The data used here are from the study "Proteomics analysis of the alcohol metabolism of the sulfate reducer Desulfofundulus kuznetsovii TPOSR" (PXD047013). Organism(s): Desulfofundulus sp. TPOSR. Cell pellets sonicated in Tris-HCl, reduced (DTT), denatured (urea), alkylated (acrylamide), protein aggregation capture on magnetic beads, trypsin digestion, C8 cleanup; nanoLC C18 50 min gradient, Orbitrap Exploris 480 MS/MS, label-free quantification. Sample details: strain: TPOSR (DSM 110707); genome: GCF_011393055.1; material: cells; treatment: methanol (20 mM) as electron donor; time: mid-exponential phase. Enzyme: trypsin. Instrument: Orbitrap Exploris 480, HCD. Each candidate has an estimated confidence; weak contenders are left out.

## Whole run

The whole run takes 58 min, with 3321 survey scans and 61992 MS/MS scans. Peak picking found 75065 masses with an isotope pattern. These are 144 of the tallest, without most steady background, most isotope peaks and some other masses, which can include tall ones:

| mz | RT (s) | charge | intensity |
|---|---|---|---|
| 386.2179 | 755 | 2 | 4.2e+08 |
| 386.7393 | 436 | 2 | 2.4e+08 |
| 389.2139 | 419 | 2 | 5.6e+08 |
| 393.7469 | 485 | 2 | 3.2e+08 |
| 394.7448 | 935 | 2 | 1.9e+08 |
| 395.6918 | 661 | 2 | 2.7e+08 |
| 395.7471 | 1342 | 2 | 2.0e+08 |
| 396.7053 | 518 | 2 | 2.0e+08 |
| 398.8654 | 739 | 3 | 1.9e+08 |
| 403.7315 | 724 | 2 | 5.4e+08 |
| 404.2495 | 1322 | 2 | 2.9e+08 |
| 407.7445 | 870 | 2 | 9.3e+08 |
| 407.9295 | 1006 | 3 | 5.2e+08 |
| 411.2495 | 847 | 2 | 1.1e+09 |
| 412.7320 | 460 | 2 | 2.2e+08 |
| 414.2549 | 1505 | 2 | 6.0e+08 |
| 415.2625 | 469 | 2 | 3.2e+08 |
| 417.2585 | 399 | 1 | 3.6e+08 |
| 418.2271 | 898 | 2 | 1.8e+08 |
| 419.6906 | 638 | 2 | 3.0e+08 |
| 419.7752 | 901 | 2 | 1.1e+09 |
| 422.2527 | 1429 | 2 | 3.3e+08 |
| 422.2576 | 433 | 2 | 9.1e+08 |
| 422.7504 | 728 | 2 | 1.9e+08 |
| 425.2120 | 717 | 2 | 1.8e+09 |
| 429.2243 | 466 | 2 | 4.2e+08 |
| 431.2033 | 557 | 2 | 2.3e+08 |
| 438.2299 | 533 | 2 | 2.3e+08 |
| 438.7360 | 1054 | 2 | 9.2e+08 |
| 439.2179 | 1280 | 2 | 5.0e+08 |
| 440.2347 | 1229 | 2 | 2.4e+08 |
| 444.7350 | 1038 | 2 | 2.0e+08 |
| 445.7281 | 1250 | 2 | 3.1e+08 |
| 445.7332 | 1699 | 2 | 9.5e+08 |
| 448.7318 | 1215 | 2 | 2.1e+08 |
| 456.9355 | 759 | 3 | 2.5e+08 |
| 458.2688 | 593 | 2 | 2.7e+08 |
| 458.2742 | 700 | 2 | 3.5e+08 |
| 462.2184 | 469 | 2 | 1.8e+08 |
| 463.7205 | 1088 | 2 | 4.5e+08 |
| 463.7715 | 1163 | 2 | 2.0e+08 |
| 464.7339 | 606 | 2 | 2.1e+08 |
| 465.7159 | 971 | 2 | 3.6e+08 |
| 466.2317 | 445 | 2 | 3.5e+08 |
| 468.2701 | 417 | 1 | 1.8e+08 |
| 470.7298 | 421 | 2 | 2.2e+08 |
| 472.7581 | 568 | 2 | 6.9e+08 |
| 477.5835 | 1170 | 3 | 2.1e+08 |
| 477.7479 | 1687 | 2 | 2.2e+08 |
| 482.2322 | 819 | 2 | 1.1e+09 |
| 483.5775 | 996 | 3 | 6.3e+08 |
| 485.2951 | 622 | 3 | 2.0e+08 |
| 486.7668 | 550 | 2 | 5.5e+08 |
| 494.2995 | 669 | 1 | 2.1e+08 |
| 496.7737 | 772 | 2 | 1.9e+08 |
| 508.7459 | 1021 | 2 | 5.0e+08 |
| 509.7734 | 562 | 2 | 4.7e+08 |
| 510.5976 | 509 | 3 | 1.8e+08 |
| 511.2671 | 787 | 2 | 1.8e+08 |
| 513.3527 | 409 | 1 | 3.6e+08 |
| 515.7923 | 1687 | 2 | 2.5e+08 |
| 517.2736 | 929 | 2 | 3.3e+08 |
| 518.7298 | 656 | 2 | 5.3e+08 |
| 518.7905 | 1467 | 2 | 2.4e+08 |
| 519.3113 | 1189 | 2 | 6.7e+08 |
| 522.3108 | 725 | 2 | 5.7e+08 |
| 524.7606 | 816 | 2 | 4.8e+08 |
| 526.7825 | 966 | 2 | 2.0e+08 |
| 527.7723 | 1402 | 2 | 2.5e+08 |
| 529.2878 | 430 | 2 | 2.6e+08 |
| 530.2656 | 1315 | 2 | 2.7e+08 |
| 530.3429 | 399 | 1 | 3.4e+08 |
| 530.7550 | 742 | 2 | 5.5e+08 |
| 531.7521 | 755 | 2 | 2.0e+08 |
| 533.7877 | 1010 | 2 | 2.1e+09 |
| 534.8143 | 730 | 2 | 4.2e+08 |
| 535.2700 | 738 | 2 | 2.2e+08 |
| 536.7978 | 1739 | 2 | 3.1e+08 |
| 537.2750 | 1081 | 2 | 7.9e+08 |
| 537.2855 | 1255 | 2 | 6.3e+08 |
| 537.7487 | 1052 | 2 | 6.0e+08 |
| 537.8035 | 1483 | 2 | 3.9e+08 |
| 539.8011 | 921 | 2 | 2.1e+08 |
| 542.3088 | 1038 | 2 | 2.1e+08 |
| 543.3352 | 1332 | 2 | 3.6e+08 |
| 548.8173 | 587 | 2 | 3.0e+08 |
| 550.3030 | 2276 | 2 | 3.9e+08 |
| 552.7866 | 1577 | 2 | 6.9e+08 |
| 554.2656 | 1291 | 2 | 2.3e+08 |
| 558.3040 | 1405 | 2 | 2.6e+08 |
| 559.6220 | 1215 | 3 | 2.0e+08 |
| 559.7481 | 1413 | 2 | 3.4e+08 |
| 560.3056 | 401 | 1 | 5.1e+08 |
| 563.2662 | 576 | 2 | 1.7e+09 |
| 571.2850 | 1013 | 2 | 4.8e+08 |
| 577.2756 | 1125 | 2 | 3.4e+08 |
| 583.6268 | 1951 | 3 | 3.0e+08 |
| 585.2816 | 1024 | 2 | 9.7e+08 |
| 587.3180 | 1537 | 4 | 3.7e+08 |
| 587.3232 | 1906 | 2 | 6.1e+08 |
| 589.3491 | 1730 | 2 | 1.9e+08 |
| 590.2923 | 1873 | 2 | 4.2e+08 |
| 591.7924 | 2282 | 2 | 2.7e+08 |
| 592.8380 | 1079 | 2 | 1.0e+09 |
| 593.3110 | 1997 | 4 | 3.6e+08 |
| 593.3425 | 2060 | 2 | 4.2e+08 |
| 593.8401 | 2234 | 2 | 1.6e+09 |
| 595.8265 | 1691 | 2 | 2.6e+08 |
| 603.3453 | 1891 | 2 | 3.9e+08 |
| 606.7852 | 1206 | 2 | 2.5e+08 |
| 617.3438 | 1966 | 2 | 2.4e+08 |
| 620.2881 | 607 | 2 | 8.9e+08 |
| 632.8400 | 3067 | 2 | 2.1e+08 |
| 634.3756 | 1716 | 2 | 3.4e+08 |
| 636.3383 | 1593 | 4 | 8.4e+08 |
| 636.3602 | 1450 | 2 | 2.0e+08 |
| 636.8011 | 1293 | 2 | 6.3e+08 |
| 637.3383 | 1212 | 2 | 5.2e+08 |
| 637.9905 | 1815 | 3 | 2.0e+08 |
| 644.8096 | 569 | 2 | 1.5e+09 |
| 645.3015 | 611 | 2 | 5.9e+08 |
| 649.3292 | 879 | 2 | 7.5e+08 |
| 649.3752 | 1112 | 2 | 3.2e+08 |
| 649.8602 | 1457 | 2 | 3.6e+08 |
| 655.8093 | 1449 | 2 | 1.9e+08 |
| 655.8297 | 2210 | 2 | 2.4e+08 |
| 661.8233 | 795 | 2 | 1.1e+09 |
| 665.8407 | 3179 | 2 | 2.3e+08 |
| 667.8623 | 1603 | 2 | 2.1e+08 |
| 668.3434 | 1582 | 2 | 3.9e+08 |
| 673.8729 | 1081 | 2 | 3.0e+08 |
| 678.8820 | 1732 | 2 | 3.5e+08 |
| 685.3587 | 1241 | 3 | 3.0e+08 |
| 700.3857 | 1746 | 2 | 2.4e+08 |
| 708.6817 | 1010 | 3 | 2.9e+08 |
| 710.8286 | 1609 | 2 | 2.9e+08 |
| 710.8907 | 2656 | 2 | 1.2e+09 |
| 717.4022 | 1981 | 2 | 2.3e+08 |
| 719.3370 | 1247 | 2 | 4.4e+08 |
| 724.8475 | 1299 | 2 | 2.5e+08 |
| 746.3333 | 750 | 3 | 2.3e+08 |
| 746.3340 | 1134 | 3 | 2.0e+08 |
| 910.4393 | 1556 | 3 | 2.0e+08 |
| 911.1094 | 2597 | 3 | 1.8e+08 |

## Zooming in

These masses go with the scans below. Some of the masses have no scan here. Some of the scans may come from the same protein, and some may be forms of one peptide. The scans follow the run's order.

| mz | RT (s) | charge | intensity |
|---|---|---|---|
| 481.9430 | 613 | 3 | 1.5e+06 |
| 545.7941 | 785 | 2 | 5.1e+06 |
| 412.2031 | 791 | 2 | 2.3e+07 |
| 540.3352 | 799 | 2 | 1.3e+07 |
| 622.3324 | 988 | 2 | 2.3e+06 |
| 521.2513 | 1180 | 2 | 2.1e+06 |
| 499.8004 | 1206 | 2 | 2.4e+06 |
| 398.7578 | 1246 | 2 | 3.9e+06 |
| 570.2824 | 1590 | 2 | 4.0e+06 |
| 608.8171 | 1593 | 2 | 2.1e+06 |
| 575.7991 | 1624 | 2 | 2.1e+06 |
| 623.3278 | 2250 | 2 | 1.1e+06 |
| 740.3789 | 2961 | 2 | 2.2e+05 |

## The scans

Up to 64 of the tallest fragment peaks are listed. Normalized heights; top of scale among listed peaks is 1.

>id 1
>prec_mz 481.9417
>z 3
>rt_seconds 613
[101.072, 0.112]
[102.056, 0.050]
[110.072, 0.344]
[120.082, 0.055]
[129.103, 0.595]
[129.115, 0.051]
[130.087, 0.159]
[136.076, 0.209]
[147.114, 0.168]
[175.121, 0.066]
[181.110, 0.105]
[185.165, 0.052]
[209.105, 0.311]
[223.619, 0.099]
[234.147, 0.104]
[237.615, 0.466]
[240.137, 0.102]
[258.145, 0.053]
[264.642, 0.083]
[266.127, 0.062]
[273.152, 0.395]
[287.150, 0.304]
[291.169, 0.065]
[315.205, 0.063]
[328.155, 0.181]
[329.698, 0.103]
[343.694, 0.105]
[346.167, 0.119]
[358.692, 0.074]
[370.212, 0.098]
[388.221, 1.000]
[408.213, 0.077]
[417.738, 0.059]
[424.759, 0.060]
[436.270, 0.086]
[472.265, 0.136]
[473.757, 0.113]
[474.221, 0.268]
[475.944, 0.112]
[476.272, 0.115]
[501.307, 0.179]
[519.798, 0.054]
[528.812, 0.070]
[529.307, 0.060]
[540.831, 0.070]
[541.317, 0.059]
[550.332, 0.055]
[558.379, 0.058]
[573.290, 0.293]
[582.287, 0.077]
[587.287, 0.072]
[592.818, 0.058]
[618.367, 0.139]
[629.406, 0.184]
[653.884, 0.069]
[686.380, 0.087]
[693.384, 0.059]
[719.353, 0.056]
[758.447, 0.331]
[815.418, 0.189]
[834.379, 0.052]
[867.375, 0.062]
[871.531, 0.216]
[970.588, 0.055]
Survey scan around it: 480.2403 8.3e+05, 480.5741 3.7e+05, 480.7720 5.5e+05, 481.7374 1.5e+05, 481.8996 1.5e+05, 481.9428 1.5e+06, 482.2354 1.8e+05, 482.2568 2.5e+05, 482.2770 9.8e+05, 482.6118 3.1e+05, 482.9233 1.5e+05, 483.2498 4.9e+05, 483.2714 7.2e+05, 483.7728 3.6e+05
Peak identities:
- y1 +K, 147.11
- y2 +S, 234.15
- y3 +G, 291.17
- y4 +P, 388.22
- y5 +I, 501.31
- y6 +K, 629.41
- y6^2, 315.21
- y7 +E, 758.45
- y8 +L, 871.53
- y8^2, 436.27
- y9 +V, 970.59
- y11^2 +HQ, 618.37
- y12^2 +A, 653.88
- b2 +HA, 209.11
- b3 +H, 346.17
- b4 +Q, 474.22
- b4^2, 237.62
- b5 +V, 573.29
- b5^2, 287.15
- b6 +L, 686.38
- b6^2, 343.69
- b7 +E, 815.42
- b7^2, 408.21
- b8^2 +K, 472.27
- b9^2 +I, 528.81
- y1-H2O, 129.10
- y1-NH3, 130.09
- y3-H2O, 273.15
- y4-H2O, 370.21
- y10-H2O^2, 540.83
- y10-NH3^2, 541.32
- b3-H2O, 328.16
- b9-H2O^2, 519.80
- a2, 181.11
- precursor-H2O^3, 475.94
- precursor-NH3^3, 476.27
- int EK-H2O, 240.14
- int EK, 258.15
- int HQ, 266.13
- Q immonium, 101.07
- E immonium, 102.06
- H immonium, 110.07
Leading candidate: HAHQVLEKIPGSK
ID confidence: secure
Lower-ranked matches: none in contention
From: Heterodisulfide reductase subunit A (SAMN02745219_00919, A0A1M6DHM5, Desulfofundulus thermosubterraneus)

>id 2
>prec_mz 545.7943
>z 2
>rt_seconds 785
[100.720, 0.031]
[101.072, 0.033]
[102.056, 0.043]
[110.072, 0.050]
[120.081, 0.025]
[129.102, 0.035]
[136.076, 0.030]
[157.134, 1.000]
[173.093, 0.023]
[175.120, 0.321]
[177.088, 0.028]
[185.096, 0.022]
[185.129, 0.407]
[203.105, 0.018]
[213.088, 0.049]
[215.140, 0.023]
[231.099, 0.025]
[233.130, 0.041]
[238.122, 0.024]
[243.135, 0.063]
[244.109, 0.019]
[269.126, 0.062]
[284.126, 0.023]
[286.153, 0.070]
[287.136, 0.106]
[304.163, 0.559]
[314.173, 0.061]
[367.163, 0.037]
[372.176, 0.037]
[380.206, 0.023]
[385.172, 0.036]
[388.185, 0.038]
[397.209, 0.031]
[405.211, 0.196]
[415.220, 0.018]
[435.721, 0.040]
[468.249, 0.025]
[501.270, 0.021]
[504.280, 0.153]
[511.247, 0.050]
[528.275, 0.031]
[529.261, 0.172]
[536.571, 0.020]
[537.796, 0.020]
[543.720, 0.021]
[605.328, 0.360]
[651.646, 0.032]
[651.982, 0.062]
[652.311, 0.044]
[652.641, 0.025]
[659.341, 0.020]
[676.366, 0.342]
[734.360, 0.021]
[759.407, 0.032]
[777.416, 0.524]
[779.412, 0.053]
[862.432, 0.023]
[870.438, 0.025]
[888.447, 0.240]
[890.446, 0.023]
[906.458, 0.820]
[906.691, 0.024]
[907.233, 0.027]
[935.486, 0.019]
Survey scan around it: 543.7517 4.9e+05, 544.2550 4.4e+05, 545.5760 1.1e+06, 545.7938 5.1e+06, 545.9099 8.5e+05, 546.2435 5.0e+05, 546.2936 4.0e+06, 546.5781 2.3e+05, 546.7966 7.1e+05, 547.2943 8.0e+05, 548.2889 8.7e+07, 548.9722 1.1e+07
Peak identities:
- y1 +R, 175.12
- y2 +E, 304.16
- y3 +T, 405.21
- y4 +V, 504.28
- y5 +T, 605.33
- y6 +A, 676.37
- y7 +T, 777.42
- y8 +E, 906.46
- b2 +AI, 185.13
- b3 +E, 314.17
- b4 +T, 415.22
- y2-H2O, 286.15
- y2-NH3, 287.14
- y3-NH3, 388.19
- y6-NH3, 659.34
- y7-H2O, 759.41
- y7-H2O^2, 380.21
- y8-H2O, 888.45
- y9-H2O^2, 501.27
- b4-H2O, 397.21
- b5-H2O, 468.25
- a2, 157.13
- int TA, 173.09
- int ET-CO, 203.11
- int ET-H2O, 213.09
- int IE-CO, 215.14
- int ET, 231.10
- int IE, 243.14
- E immonium, 102.06
Leading candidate: AIETATVTER
ID confidence: secure
Lower-ranked matches: none in contention
From: Heterodisulfide reductase subunit A (SAMN02745219_00919, A0A1M6DHM5, Desulfofundulus thermosubterraneus)

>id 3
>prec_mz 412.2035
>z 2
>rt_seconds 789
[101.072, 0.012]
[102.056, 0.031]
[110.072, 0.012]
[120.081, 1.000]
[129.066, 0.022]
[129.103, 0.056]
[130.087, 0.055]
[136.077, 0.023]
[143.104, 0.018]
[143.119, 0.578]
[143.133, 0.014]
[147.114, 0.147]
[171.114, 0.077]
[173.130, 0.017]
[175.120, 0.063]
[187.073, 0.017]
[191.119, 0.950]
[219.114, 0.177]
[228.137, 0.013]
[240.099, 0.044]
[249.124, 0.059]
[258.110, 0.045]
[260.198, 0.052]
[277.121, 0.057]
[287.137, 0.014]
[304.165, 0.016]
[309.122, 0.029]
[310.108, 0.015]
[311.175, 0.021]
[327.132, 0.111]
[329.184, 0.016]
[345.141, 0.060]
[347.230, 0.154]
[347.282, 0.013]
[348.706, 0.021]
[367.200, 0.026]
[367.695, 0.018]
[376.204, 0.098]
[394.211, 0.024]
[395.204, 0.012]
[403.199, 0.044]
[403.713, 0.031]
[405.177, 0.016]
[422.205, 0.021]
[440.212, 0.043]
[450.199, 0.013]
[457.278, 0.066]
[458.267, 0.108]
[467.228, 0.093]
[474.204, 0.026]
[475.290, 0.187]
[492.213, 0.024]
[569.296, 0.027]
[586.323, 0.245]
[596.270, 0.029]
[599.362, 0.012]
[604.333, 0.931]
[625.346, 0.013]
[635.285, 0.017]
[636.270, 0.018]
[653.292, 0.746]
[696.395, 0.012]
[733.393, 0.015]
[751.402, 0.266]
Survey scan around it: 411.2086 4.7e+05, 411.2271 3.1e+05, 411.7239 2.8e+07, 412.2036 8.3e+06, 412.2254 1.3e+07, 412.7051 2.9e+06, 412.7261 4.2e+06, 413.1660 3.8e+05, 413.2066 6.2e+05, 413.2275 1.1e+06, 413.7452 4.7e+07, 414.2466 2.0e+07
Peak identities:
- y1 +R, 175.12
- y2 +E, 304.17
- y3 +Y, 467.23
- y4 +E, 596.27
- y5 +G, 653.29
- b2 +GI, 171.11
- b3 +G, 228.14
- y2-NH3, 287.14
- y3-NH3, 450.20
- y5-H2O, 635.29
- y5-NH3, 636.27
- a2, 143.12
- precursor-H2O^2, 403.20
- E immonium, 102.06
- Y immonium, 136.08
Leading candidate: GIGEYER
ID confidence: favoured
Lower-ranked matches: none in contention
From: Iron-only hydrogenase maturation protein HydF (SAMN02745219_01261, A0A1M6ENH9, Desulfofundulus thermosubterraneus), if the peptide is right
Further peaks fit a co-eluting peptide: AFEQSIK [z=2] - y1 147.11, b2 219.11, y2 260.20, y3 347.23, y4 475.29, y5 604.33, y6 751.40

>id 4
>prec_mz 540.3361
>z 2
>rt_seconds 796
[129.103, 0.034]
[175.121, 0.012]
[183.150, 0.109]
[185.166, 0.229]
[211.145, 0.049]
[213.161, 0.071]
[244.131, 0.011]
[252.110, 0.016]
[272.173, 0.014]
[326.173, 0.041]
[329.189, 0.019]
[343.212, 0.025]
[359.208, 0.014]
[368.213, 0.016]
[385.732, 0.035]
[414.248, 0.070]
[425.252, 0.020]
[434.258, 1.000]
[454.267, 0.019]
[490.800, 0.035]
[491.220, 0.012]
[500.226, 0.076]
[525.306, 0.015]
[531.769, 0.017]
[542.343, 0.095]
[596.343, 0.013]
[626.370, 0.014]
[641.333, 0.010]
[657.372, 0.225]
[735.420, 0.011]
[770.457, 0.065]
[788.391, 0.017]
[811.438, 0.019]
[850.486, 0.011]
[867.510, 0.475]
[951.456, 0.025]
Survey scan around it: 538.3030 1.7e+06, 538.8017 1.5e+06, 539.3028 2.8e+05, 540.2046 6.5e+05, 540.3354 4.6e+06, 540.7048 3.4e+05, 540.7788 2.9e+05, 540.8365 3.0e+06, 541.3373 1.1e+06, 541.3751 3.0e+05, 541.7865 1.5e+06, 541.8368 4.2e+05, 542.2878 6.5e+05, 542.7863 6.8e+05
Peak identities:
- y1 +R, 175.12
- y2 +P, 272.17
- y3 +A, 343.21
- y4 +A, 414.25
- y5 +K, 542.34
- y6 +D, 657.37
- y6^2, 329.19
- y7 +I, 770.46
- y7^2, 385.73
- y8 +P, 867.51
- y8^2, 434.26
- y9^2 +I, 490.80
- b2 +VI, 213.16
- y8-NH3, 850.49
- y8-H2O^2, 425.25
- a2, 185.17
- int IP-CO, 183.15
- int IP, 211.15
- int DK, 244.13
- int PID, 326.17
- int PIDK, 454.27
- int PIDKA, 525.31
- int PIDKAA, 596.34
Leading candidate: VIPIDKAAPR
ID confidence: secure
Lower-ranked matches: none in contention
From: Iron-only hydrogenase maturation protein HydF (SAMN02745219_01261, A0A1M6ENH9, Desulfofundulus thermosubterraneus)

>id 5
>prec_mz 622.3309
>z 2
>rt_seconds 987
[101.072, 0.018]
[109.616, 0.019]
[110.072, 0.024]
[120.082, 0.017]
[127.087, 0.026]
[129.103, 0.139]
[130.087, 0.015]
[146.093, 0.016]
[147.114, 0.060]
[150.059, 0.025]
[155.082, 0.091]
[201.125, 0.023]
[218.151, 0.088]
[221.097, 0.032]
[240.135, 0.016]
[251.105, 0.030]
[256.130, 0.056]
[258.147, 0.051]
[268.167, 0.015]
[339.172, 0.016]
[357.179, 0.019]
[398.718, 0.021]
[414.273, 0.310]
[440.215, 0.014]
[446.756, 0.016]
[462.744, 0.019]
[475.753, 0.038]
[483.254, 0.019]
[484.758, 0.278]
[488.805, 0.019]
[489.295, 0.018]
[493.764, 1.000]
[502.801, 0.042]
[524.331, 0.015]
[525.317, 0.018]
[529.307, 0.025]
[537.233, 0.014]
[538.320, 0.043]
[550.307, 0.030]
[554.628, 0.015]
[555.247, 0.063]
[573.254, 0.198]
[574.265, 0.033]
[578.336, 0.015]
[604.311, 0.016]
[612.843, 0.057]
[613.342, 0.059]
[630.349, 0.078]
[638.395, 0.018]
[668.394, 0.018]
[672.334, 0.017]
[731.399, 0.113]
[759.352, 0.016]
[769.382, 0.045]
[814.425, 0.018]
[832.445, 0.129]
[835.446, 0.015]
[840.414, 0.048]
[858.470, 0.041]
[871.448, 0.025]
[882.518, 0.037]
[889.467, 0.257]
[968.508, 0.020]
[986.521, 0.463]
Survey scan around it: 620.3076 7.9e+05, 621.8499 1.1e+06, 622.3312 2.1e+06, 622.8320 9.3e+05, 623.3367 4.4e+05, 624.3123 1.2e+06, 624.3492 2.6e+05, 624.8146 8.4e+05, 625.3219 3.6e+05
Peak identities:
- y1 +K, 147.11
- y2 +A, 218.15
- y4 +PV, 414.27
- y6 +TD, 630.35
- y7 +T, 731.40
- y8 +T, 832.45
- y9 +G, 889.47
- y10 +P, 986.52
- y10^2, 493.76
- y11^2 +I, 550.31
- b3 +SGI, 258.15
- y1-H2O, 129.10
- y1-NH3, 130.09
- y2-NH3, 201.13
- y10-H2O, 968.51
- y10-H2O^2, 484.76
- b3-H2O, 240.14
- int PG-CO, 127.09
- int PG, 155.08
- int PGT, 256.13
- int GIP, 268.17
- int PGTT, 357.18
- int PGTTTD, 573.25
Leading candidate: SGIPGTTTDPVAK
ID confidence: probable
Lower-ranked matches: none in contention
From: Iron-only hydrogenase maturation protein HydF (SAMN02745219_01261, A0A1M6ENH9, Desulfofundulus thermosubterraneus)

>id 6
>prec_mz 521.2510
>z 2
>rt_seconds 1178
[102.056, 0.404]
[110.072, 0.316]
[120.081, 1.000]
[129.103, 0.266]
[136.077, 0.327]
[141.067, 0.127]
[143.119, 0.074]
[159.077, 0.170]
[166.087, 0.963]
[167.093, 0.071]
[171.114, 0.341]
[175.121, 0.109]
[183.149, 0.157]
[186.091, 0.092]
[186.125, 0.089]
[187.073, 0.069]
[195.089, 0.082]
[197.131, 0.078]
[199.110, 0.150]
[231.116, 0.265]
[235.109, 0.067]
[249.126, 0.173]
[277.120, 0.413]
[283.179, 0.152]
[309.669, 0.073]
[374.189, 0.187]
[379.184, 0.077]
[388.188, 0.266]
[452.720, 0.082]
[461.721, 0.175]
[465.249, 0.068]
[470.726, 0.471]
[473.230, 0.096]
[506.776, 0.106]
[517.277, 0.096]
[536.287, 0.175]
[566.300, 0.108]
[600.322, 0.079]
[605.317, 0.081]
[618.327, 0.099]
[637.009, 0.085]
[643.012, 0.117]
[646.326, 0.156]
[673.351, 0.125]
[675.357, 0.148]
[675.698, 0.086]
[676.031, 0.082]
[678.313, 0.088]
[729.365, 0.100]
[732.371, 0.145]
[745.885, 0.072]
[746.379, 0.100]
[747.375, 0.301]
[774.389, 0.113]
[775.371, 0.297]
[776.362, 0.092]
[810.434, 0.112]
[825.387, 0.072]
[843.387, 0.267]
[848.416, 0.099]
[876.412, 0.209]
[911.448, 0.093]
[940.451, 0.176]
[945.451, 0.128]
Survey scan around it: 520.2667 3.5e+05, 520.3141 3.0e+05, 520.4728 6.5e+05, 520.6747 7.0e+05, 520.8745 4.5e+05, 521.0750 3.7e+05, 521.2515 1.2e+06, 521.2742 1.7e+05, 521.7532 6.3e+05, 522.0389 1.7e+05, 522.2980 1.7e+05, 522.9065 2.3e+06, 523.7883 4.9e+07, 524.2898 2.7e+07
Peak identities:
- y1 +F, 166.09
- y7, 843.39
- y8 +P, 940.45
- y8^2, 470.73
- b2 +TP, 199.11
- b6, 618.33
- b6^2, 309.67
- b7 +E, 747.38
- b7^2, 374.19
- b8 +E, 876.41
- y2-H2O, 277.12
- y7-H2O, 825.39
- y8-H2O^2, 461.72
- b6-H2O, 600.32
- b7-H2O, 729.37
- a2, 171.11
- a8, 848.42
- int GK, 186.13
- int AY, 235.11
- int PGK, 283.18
- int PGKAY, 517.28
- int PGKAYE, 646.33
- E immonium, 102.06
- F immonium, 120.08
- Y immonium, 136.08
Leading candidate: TPGKAYEEF
ID confidence: secure
Lower-ranked matches: none in contention
From: Heterodisulfide reductase subunit A (SAMN02745219_00919, A0A1M6DHM5, Desulfofundulus thermosubterraneus)

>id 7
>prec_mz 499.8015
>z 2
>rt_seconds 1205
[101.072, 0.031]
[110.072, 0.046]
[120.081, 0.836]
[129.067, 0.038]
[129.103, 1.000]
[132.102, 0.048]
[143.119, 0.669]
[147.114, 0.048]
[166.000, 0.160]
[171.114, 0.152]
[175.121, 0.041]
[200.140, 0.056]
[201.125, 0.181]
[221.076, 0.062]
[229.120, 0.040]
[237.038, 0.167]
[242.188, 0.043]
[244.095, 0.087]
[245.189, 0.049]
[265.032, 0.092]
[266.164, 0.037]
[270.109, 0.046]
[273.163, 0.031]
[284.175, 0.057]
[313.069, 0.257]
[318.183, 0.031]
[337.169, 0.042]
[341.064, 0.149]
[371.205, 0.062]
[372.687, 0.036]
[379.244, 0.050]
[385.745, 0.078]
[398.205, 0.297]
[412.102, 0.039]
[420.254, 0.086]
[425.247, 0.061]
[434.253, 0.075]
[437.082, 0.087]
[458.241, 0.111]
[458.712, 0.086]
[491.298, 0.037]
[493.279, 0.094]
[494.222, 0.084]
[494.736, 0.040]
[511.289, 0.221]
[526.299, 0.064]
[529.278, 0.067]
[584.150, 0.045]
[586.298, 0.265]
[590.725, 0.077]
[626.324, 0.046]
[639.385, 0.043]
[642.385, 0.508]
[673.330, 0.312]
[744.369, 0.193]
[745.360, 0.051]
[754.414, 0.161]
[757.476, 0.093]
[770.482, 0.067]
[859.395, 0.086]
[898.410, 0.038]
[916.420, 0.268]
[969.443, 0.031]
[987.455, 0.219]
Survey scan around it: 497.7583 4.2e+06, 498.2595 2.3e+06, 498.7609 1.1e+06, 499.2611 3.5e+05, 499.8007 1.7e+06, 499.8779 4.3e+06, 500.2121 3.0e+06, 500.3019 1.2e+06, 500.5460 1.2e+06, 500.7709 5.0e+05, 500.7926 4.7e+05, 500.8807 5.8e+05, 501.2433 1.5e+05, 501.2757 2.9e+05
Peak identities:
- y1 +L, 132.10
- y2 +I, 245.19
- y6, 642.39
- y7 +K, 770.48
- y7^2, 385.75
- b2 +DL, 229.12
- b5 +KPG, 511.29
- b6 +D, 626.32
- b7 +K, 754.41
- b8^2 +I, 434.25
- b5-H2O, 493.28
- b8-H2O^2, 425.25
- a2, 201.13
Leading candidate: DLKPGDKIL
ID confidence: secure
Lower-ranked matches: none in contention
From: Iron-only hydrogenase maturation protein HydF (SAMN02745219_01261, A0A1M6ENH9, Desulfofundulus thermosubterraneus)

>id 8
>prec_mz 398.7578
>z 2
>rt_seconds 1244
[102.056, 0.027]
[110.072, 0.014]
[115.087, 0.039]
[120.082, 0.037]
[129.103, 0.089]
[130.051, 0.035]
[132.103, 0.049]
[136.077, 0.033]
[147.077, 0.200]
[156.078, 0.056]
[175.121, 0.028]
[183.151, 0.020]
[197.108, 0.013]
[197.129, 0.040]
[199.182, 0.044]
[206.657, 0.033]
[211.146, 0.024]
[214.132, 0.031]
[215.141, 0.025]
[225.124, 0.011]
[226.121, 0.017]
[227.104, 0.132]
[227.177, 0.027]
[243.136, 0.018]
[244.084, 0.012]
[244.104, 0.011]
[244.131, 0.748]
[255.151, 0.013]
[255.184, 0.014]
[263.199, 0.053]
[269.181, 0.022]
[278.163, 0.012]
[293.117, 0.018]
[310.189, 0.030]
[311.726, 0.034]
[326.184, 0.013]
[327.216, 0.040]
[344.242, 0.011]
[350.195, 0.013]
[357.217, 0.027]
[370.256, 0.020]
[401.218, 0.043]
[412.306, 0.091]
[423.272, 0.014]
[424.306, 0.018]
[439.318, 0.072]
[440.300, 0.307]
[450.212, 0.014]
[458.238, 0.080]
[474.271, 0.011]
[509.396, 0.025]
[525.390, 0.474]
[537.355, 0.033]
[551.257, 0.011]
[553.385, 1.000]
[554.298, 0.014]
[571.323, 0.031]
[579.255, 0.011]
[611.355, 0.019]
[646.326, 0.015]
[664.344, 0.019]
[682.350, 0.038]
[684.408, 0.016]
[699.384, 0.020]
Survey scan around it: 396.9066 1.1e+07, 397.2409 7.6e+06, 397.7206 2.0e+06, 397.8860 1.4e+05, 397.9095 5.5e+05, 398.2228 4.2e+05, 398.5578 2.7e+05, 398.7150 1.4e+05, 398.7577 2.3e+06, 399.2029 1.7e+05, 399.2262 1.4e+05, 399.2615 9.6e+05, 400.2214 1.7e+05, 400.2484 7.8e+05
Peak identities:
- y1 +Q, 147.08
- y2 +P, 244.13
- y3 +L, 357.22
- b2 +GR, 214.13
- b3 +L, 327.22
- b4 +I, 440.30
- b5 +L, 553.39
- y1-NH3, 130.05
- y2-H2O, 226.12
- y2-NH3, 227.10
- b3-NH3, 310.19
- b4-NH3, 423.27
- a4, 412.31
- a5, 525.39
- int LP-CO, 183.15
- int LI-CO, 199.18
- int LP, 211.15
- int LI, 227.18
Leading candidate: GRLILPQ
ID confidence: probable
Lower-ranked matches: none in contention
From: Iron-only hydrogenase maturation protein HydF (SAMN02745219_01261, A0A1M6ENH9, Desulfofundulus thermosubterraneus)

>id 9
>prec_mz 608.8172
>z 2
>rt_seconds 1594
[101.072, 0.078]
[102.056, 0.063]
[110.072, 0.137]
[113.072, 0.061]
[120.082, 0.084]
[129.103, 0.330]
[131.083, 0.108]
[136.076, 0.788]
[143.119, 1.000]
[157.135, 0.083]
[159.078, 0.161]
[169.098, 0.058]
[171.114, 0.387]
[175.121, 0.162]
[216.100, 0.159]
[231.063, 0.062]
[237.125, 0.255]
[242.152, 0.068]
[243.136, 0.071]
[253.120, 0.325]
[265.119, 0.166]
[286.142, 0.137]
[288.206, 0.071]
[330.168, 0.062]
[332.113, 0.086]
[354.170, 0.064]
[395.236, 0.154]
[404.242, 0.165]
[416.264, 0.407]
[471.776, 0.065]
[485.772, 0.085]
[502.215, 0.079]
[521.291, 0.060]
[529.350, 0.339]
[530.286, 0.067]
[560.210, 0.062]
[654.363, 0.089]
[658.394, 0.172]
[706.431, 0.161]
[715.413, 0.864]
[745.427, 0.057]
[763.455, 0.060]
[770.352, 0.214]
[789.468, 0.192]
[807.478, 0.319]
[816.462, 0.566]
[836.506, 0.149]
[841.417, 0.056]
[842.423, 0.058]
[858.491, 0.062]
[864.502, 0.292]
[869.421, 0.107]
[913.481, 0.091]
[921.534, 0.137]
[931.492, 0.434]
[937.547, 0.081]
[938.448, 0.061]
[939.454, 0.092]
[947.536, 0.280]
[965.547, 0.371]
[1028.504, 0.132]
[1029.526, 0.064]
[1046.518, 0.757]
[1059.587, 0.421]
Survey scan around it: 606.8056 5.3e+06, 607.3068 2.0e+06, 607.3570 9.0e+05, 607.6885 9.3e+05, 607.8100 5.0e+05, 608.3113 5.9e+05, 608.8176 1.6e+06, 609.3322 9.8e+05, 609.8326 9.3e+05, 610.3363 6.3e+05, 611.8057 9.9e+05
Peak identities:
- y1 +R, 175.12
- y2 +L, 288.21
- y4 +GA, 416.26
- y5 +L, 529.35
- y6 +E, 658.39
- y7 +G, 715.41
- y8 +T, 816.46
- y9 +D, 931.49
- y10 +D, 1046.52
- b2 +GL, 171.11
- b3 +D, 286.14
- b5 +DT, 502.22
- y9-H2O, 913.48
- y10-H2O, 1028.50
- a2, 143.12
- int TG-CO, 131.08
- int TG, 159.08
- int DD, 231.06
- int LGA, 242.15
- int EL, 243.14
- int DDT, 332.11
- E immonium, 102.06
Leading candidate: GLDDTGELGALR
ID confidence: secure
Lower-ranked matches: none in contention
From: Iron-only hydrogenase maturation protein HydF (SAMN02745219_01261, A0A1M6ENH9, Desulfofundulus thermosubterraneus)

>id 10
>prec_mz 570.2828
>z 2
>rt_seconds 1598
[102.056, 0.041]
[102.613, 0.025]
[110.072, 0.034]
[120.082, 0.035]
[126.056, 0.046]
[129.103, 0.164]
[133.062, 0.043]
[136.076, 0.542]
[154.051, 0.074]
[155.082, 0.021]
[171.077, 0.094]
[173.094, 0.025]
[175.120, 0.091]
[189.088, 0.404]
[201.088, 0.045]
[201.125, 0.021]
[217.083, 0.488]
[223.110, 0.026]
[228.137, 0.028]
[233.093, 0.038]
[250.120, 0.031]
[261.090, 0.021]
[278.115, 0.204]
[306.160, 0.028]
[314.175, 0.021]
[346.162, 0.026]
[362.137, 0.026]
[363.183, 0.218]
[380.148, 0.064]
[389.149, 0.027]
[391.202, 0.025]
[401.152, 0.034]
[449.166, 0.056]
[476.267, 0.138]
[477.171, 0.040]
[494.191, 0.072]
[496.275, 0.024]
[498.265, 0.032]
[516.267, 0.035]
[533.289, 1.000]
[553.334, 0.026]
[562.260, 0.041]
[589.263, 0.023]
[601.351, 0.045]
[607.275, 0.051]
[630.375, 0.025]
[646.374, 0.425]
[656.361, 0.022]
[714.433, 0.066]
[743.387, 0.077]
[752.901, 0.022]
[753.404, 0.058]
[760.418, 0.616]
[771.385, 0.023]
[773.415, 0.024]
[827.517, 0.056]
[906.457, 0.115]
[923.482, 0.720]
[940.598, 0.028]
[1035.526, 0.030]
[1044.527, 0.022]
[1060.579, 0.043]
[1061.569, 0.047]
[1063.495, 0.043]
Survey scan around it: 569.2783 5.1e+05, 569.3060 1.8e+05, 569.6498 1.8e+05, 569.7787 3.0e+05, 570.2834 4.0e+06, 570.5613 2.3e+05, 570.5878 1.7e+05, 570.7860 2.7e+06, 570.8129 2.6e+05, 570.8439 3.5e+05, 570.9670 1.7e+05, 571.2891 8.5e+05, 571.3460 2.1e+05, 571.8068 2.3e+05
Peak identities:
- y1 +R, 175.12
- y2 +M, 306.16
- y3 +G, 363.18
- y4 +L, 476.27
- y5 +G, 533.29
- y6 +L, 646.37
- y7 +N, 760.42
- y8 +Y, 923.48
- b2 +SE, 217.08
- b3 +Y, 380.15
- b4 +N, 494.19
- b5 +L, 607.28
- y5-NH3, 516.27
- y7-NH3, 743.39
- y8-NH3, 906.46
- b3-H2O, 362.14
- b5-H2O, 589.26
- a2, 189.09
- int NL, 228.14
- int YN-CO, 250.12
- int YN, 278.12
- int YNL, 391.20
- E immonium, 102.06
- Y immonium, 136.08
Leading candidate: SEYNLGLGMR
ID confidence: secure
Lower-ranked matches: none in contention
From: Heterodisulfide reductase subunit A (SAMN02745219_00919, A0A1M6DHM5, Desulfofundulus thermosubterraneus)

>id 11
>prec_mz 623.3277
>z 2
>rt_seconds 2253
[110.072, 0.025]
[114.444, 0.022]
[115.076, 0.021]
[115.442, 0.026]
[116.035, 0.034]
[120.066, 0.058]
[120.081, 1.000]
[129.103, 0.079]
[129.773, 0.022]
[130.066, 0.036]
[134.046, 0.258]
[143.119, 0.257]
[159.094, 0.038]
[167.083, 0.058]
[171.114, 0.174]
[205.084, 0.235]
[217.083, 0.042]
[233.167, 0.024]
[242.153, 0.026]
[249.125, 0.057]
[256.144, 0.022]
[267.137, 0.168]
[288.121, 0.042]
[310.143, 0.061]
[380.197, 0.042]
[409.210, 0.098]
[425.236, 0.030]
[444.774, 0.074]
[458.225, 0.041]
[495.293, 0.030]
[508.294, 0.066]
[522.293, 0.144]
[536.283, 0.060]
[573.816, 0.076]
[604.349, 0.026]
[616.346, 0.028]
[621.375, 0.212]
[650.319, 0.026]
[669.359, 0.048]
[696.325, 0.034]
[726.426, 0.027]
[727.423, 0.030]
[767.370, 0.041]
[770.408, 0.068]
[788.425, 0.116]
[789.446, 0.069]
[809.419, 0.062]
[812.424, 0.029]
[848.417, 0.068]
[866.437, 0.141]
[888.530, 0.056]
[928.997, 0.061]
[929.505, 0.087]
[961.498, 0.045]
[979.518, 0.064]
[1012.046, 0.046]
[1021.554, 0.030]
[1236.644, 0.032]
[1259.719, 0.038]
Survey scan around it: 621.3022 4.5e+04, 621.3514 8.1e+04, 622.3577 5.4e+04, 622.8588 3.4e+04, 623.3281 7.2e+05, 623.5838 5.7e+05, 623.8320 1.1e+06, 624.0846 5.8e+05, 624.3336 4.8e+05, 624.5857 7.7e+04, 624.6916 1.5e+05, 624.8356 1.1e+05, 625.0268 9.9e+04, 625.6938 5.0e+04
Peak identities:
- y1 +T, 120.07
- y2 +F, 267.14
- y7, 788.43
- b2 +AV, 171.11
- b3 +A, 242.15
- b5 +DT, 458.23
- b8 +PPD, 767.37
- b9 +V, 866.44
- b10 +L, 979.52
- y2-H2O, 249.13
- y7-H2O, 770.41
- b9-H2O, 848.42
- b10-H2O, 961.50
- a2, 143.12
- int DT, 217.08
- int ADT, 288.12
- int PPD, 310.14
- int PPDV, 409.21
- int PPDVL, 522.29
- F immonium, 120.08
Leading candidate: AVADTPPDVLFT
ID confidence: secure
Lower-ranked matches: none in contention
From: Iron-only hydrogenase maturation protein HydF (SAMN02745219_01261, A0A1M6ENH9, Desulfofundulus thermosubterraneus)

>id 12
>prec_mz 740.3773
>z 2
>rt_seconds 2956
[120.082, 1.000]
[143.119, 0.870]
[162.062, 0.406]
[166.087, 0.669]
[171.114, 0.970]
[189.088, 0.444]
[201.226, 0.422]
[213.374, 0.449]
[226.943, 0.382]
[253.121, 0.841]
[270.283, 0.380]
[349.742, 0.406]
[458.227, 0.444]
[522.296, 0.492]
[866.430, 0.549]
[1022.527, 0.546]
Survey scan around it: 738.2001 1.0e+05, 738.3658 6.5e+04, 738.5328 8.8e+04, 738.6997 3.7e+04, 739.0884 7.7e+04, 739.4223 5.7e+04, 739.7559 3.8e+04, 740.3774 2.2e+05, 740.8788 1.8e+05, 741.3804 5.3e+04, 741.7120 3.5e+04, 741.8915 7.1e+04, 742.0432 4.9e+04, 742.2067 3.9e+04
Relative to scan 11, the neutral mass is about 234.10 Da heavier. Recurring here: that scan's b2, b5 and b9. Moved by the same mass: scan 11's y7 to 1022.53 (y9 here).
Peak identities:
- y1 +F, 166.09
- y2 +S, 253.12
- y9, 1022.53
- b2 +AV, 171.11
- b5 +ADT, 458.23
- b9, 866.43
- a2, 143.12
- int TS, 189.09
- int PPDVL, 522.30
- F immonium, 120.08
Leading candidate: AVADTPPDVLFTSF
ID confidence: probable
Lower-ranked matches: none in contention
From: Iron-only hydrogenase maturation protein HydF (SAMN02745219_01261, A0A1M6ENH9, Desulfofundulus thermosubterraneus)

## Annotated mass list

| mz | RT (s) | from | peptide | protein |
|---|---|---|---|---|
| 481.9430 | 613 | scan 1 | HAHQVLEKIPGSK | Heterodisulfide reductase subunit A (A0A1M6DHM5) |
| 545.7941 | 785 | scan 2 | AIETATVTER | Heterodisulfide reductase subunit A (A0A1M6DHM5) |
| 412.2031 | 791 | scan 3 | GIGEYER (uncertain) | Iron-only hydrogenase maturation protein HydF (A0A1M6ENH9), if the peptide is right |
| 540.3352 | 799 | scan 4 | VIPIDKAAPR | Iron-only hydrogenase maturation protein HydF (A0A1M6ENH9) |
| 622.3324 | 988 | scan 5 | SGIPGTTTDPVAK | Iron-only hydrogenase maturation protein HydF (A0A1M6ENH9) |
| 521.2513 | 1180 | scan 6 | TPGKAYEEF | Heterodisulfide reductase subunit A (A0A1M6DHM5) |
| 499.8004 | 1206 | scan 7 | DLKPGDKIL | Iron-only hydrogenase maturation protein HydF (A0A1M6ENH9) |
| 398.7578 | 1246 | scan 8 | GRLILPQ | Iron-only hydrogenase maturation protein HydF (A0A1M6ENH9) |
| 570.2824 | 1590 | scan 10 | SEYNLGLGMR | Heterodisulfide reductase subunit A (A0A1M6DHM5) |
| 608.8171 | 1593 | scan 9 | GLDDTGELGALR | Iron-only hydrogenase maturation protein HydF (A0A1M6ENH9) |
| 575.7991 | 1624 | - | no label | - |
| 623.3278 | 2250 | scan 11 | AVADTPPDVLFT | Iron-only hydrogenase maturation protein HydF (A0A1M6ENH9) |
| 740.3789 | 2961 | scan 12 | AVADTPPDVLFTSF | Iron-only hydrogenase maturation protein HydF (A0A1M6ENH9) |

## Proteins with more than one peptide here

- Scans 1, 2, 6 and 10: 4 peptides of Heterodisulfide reductase subunit A (SAMN02745219_00919, A0A1M6DHM5, Desulfofundulus thermosubterraneus). These scans cover residues 60-69, 214-226, 236-244 and 399-408 of its 460 residues.
- Scans 4, 5, 7, 8, 9, 11 and 12: 7 peptides of Iron-only hydrogenase maturation protein HydF (SAMN02745219_01261, A0A1M6ENH9, Desulfofundulus thermosubterraneus). These scans cover residues 40-52, 69-80, 193-209, 255-268 and 291-299 of its 426 residues. Scan 3 may belong here too.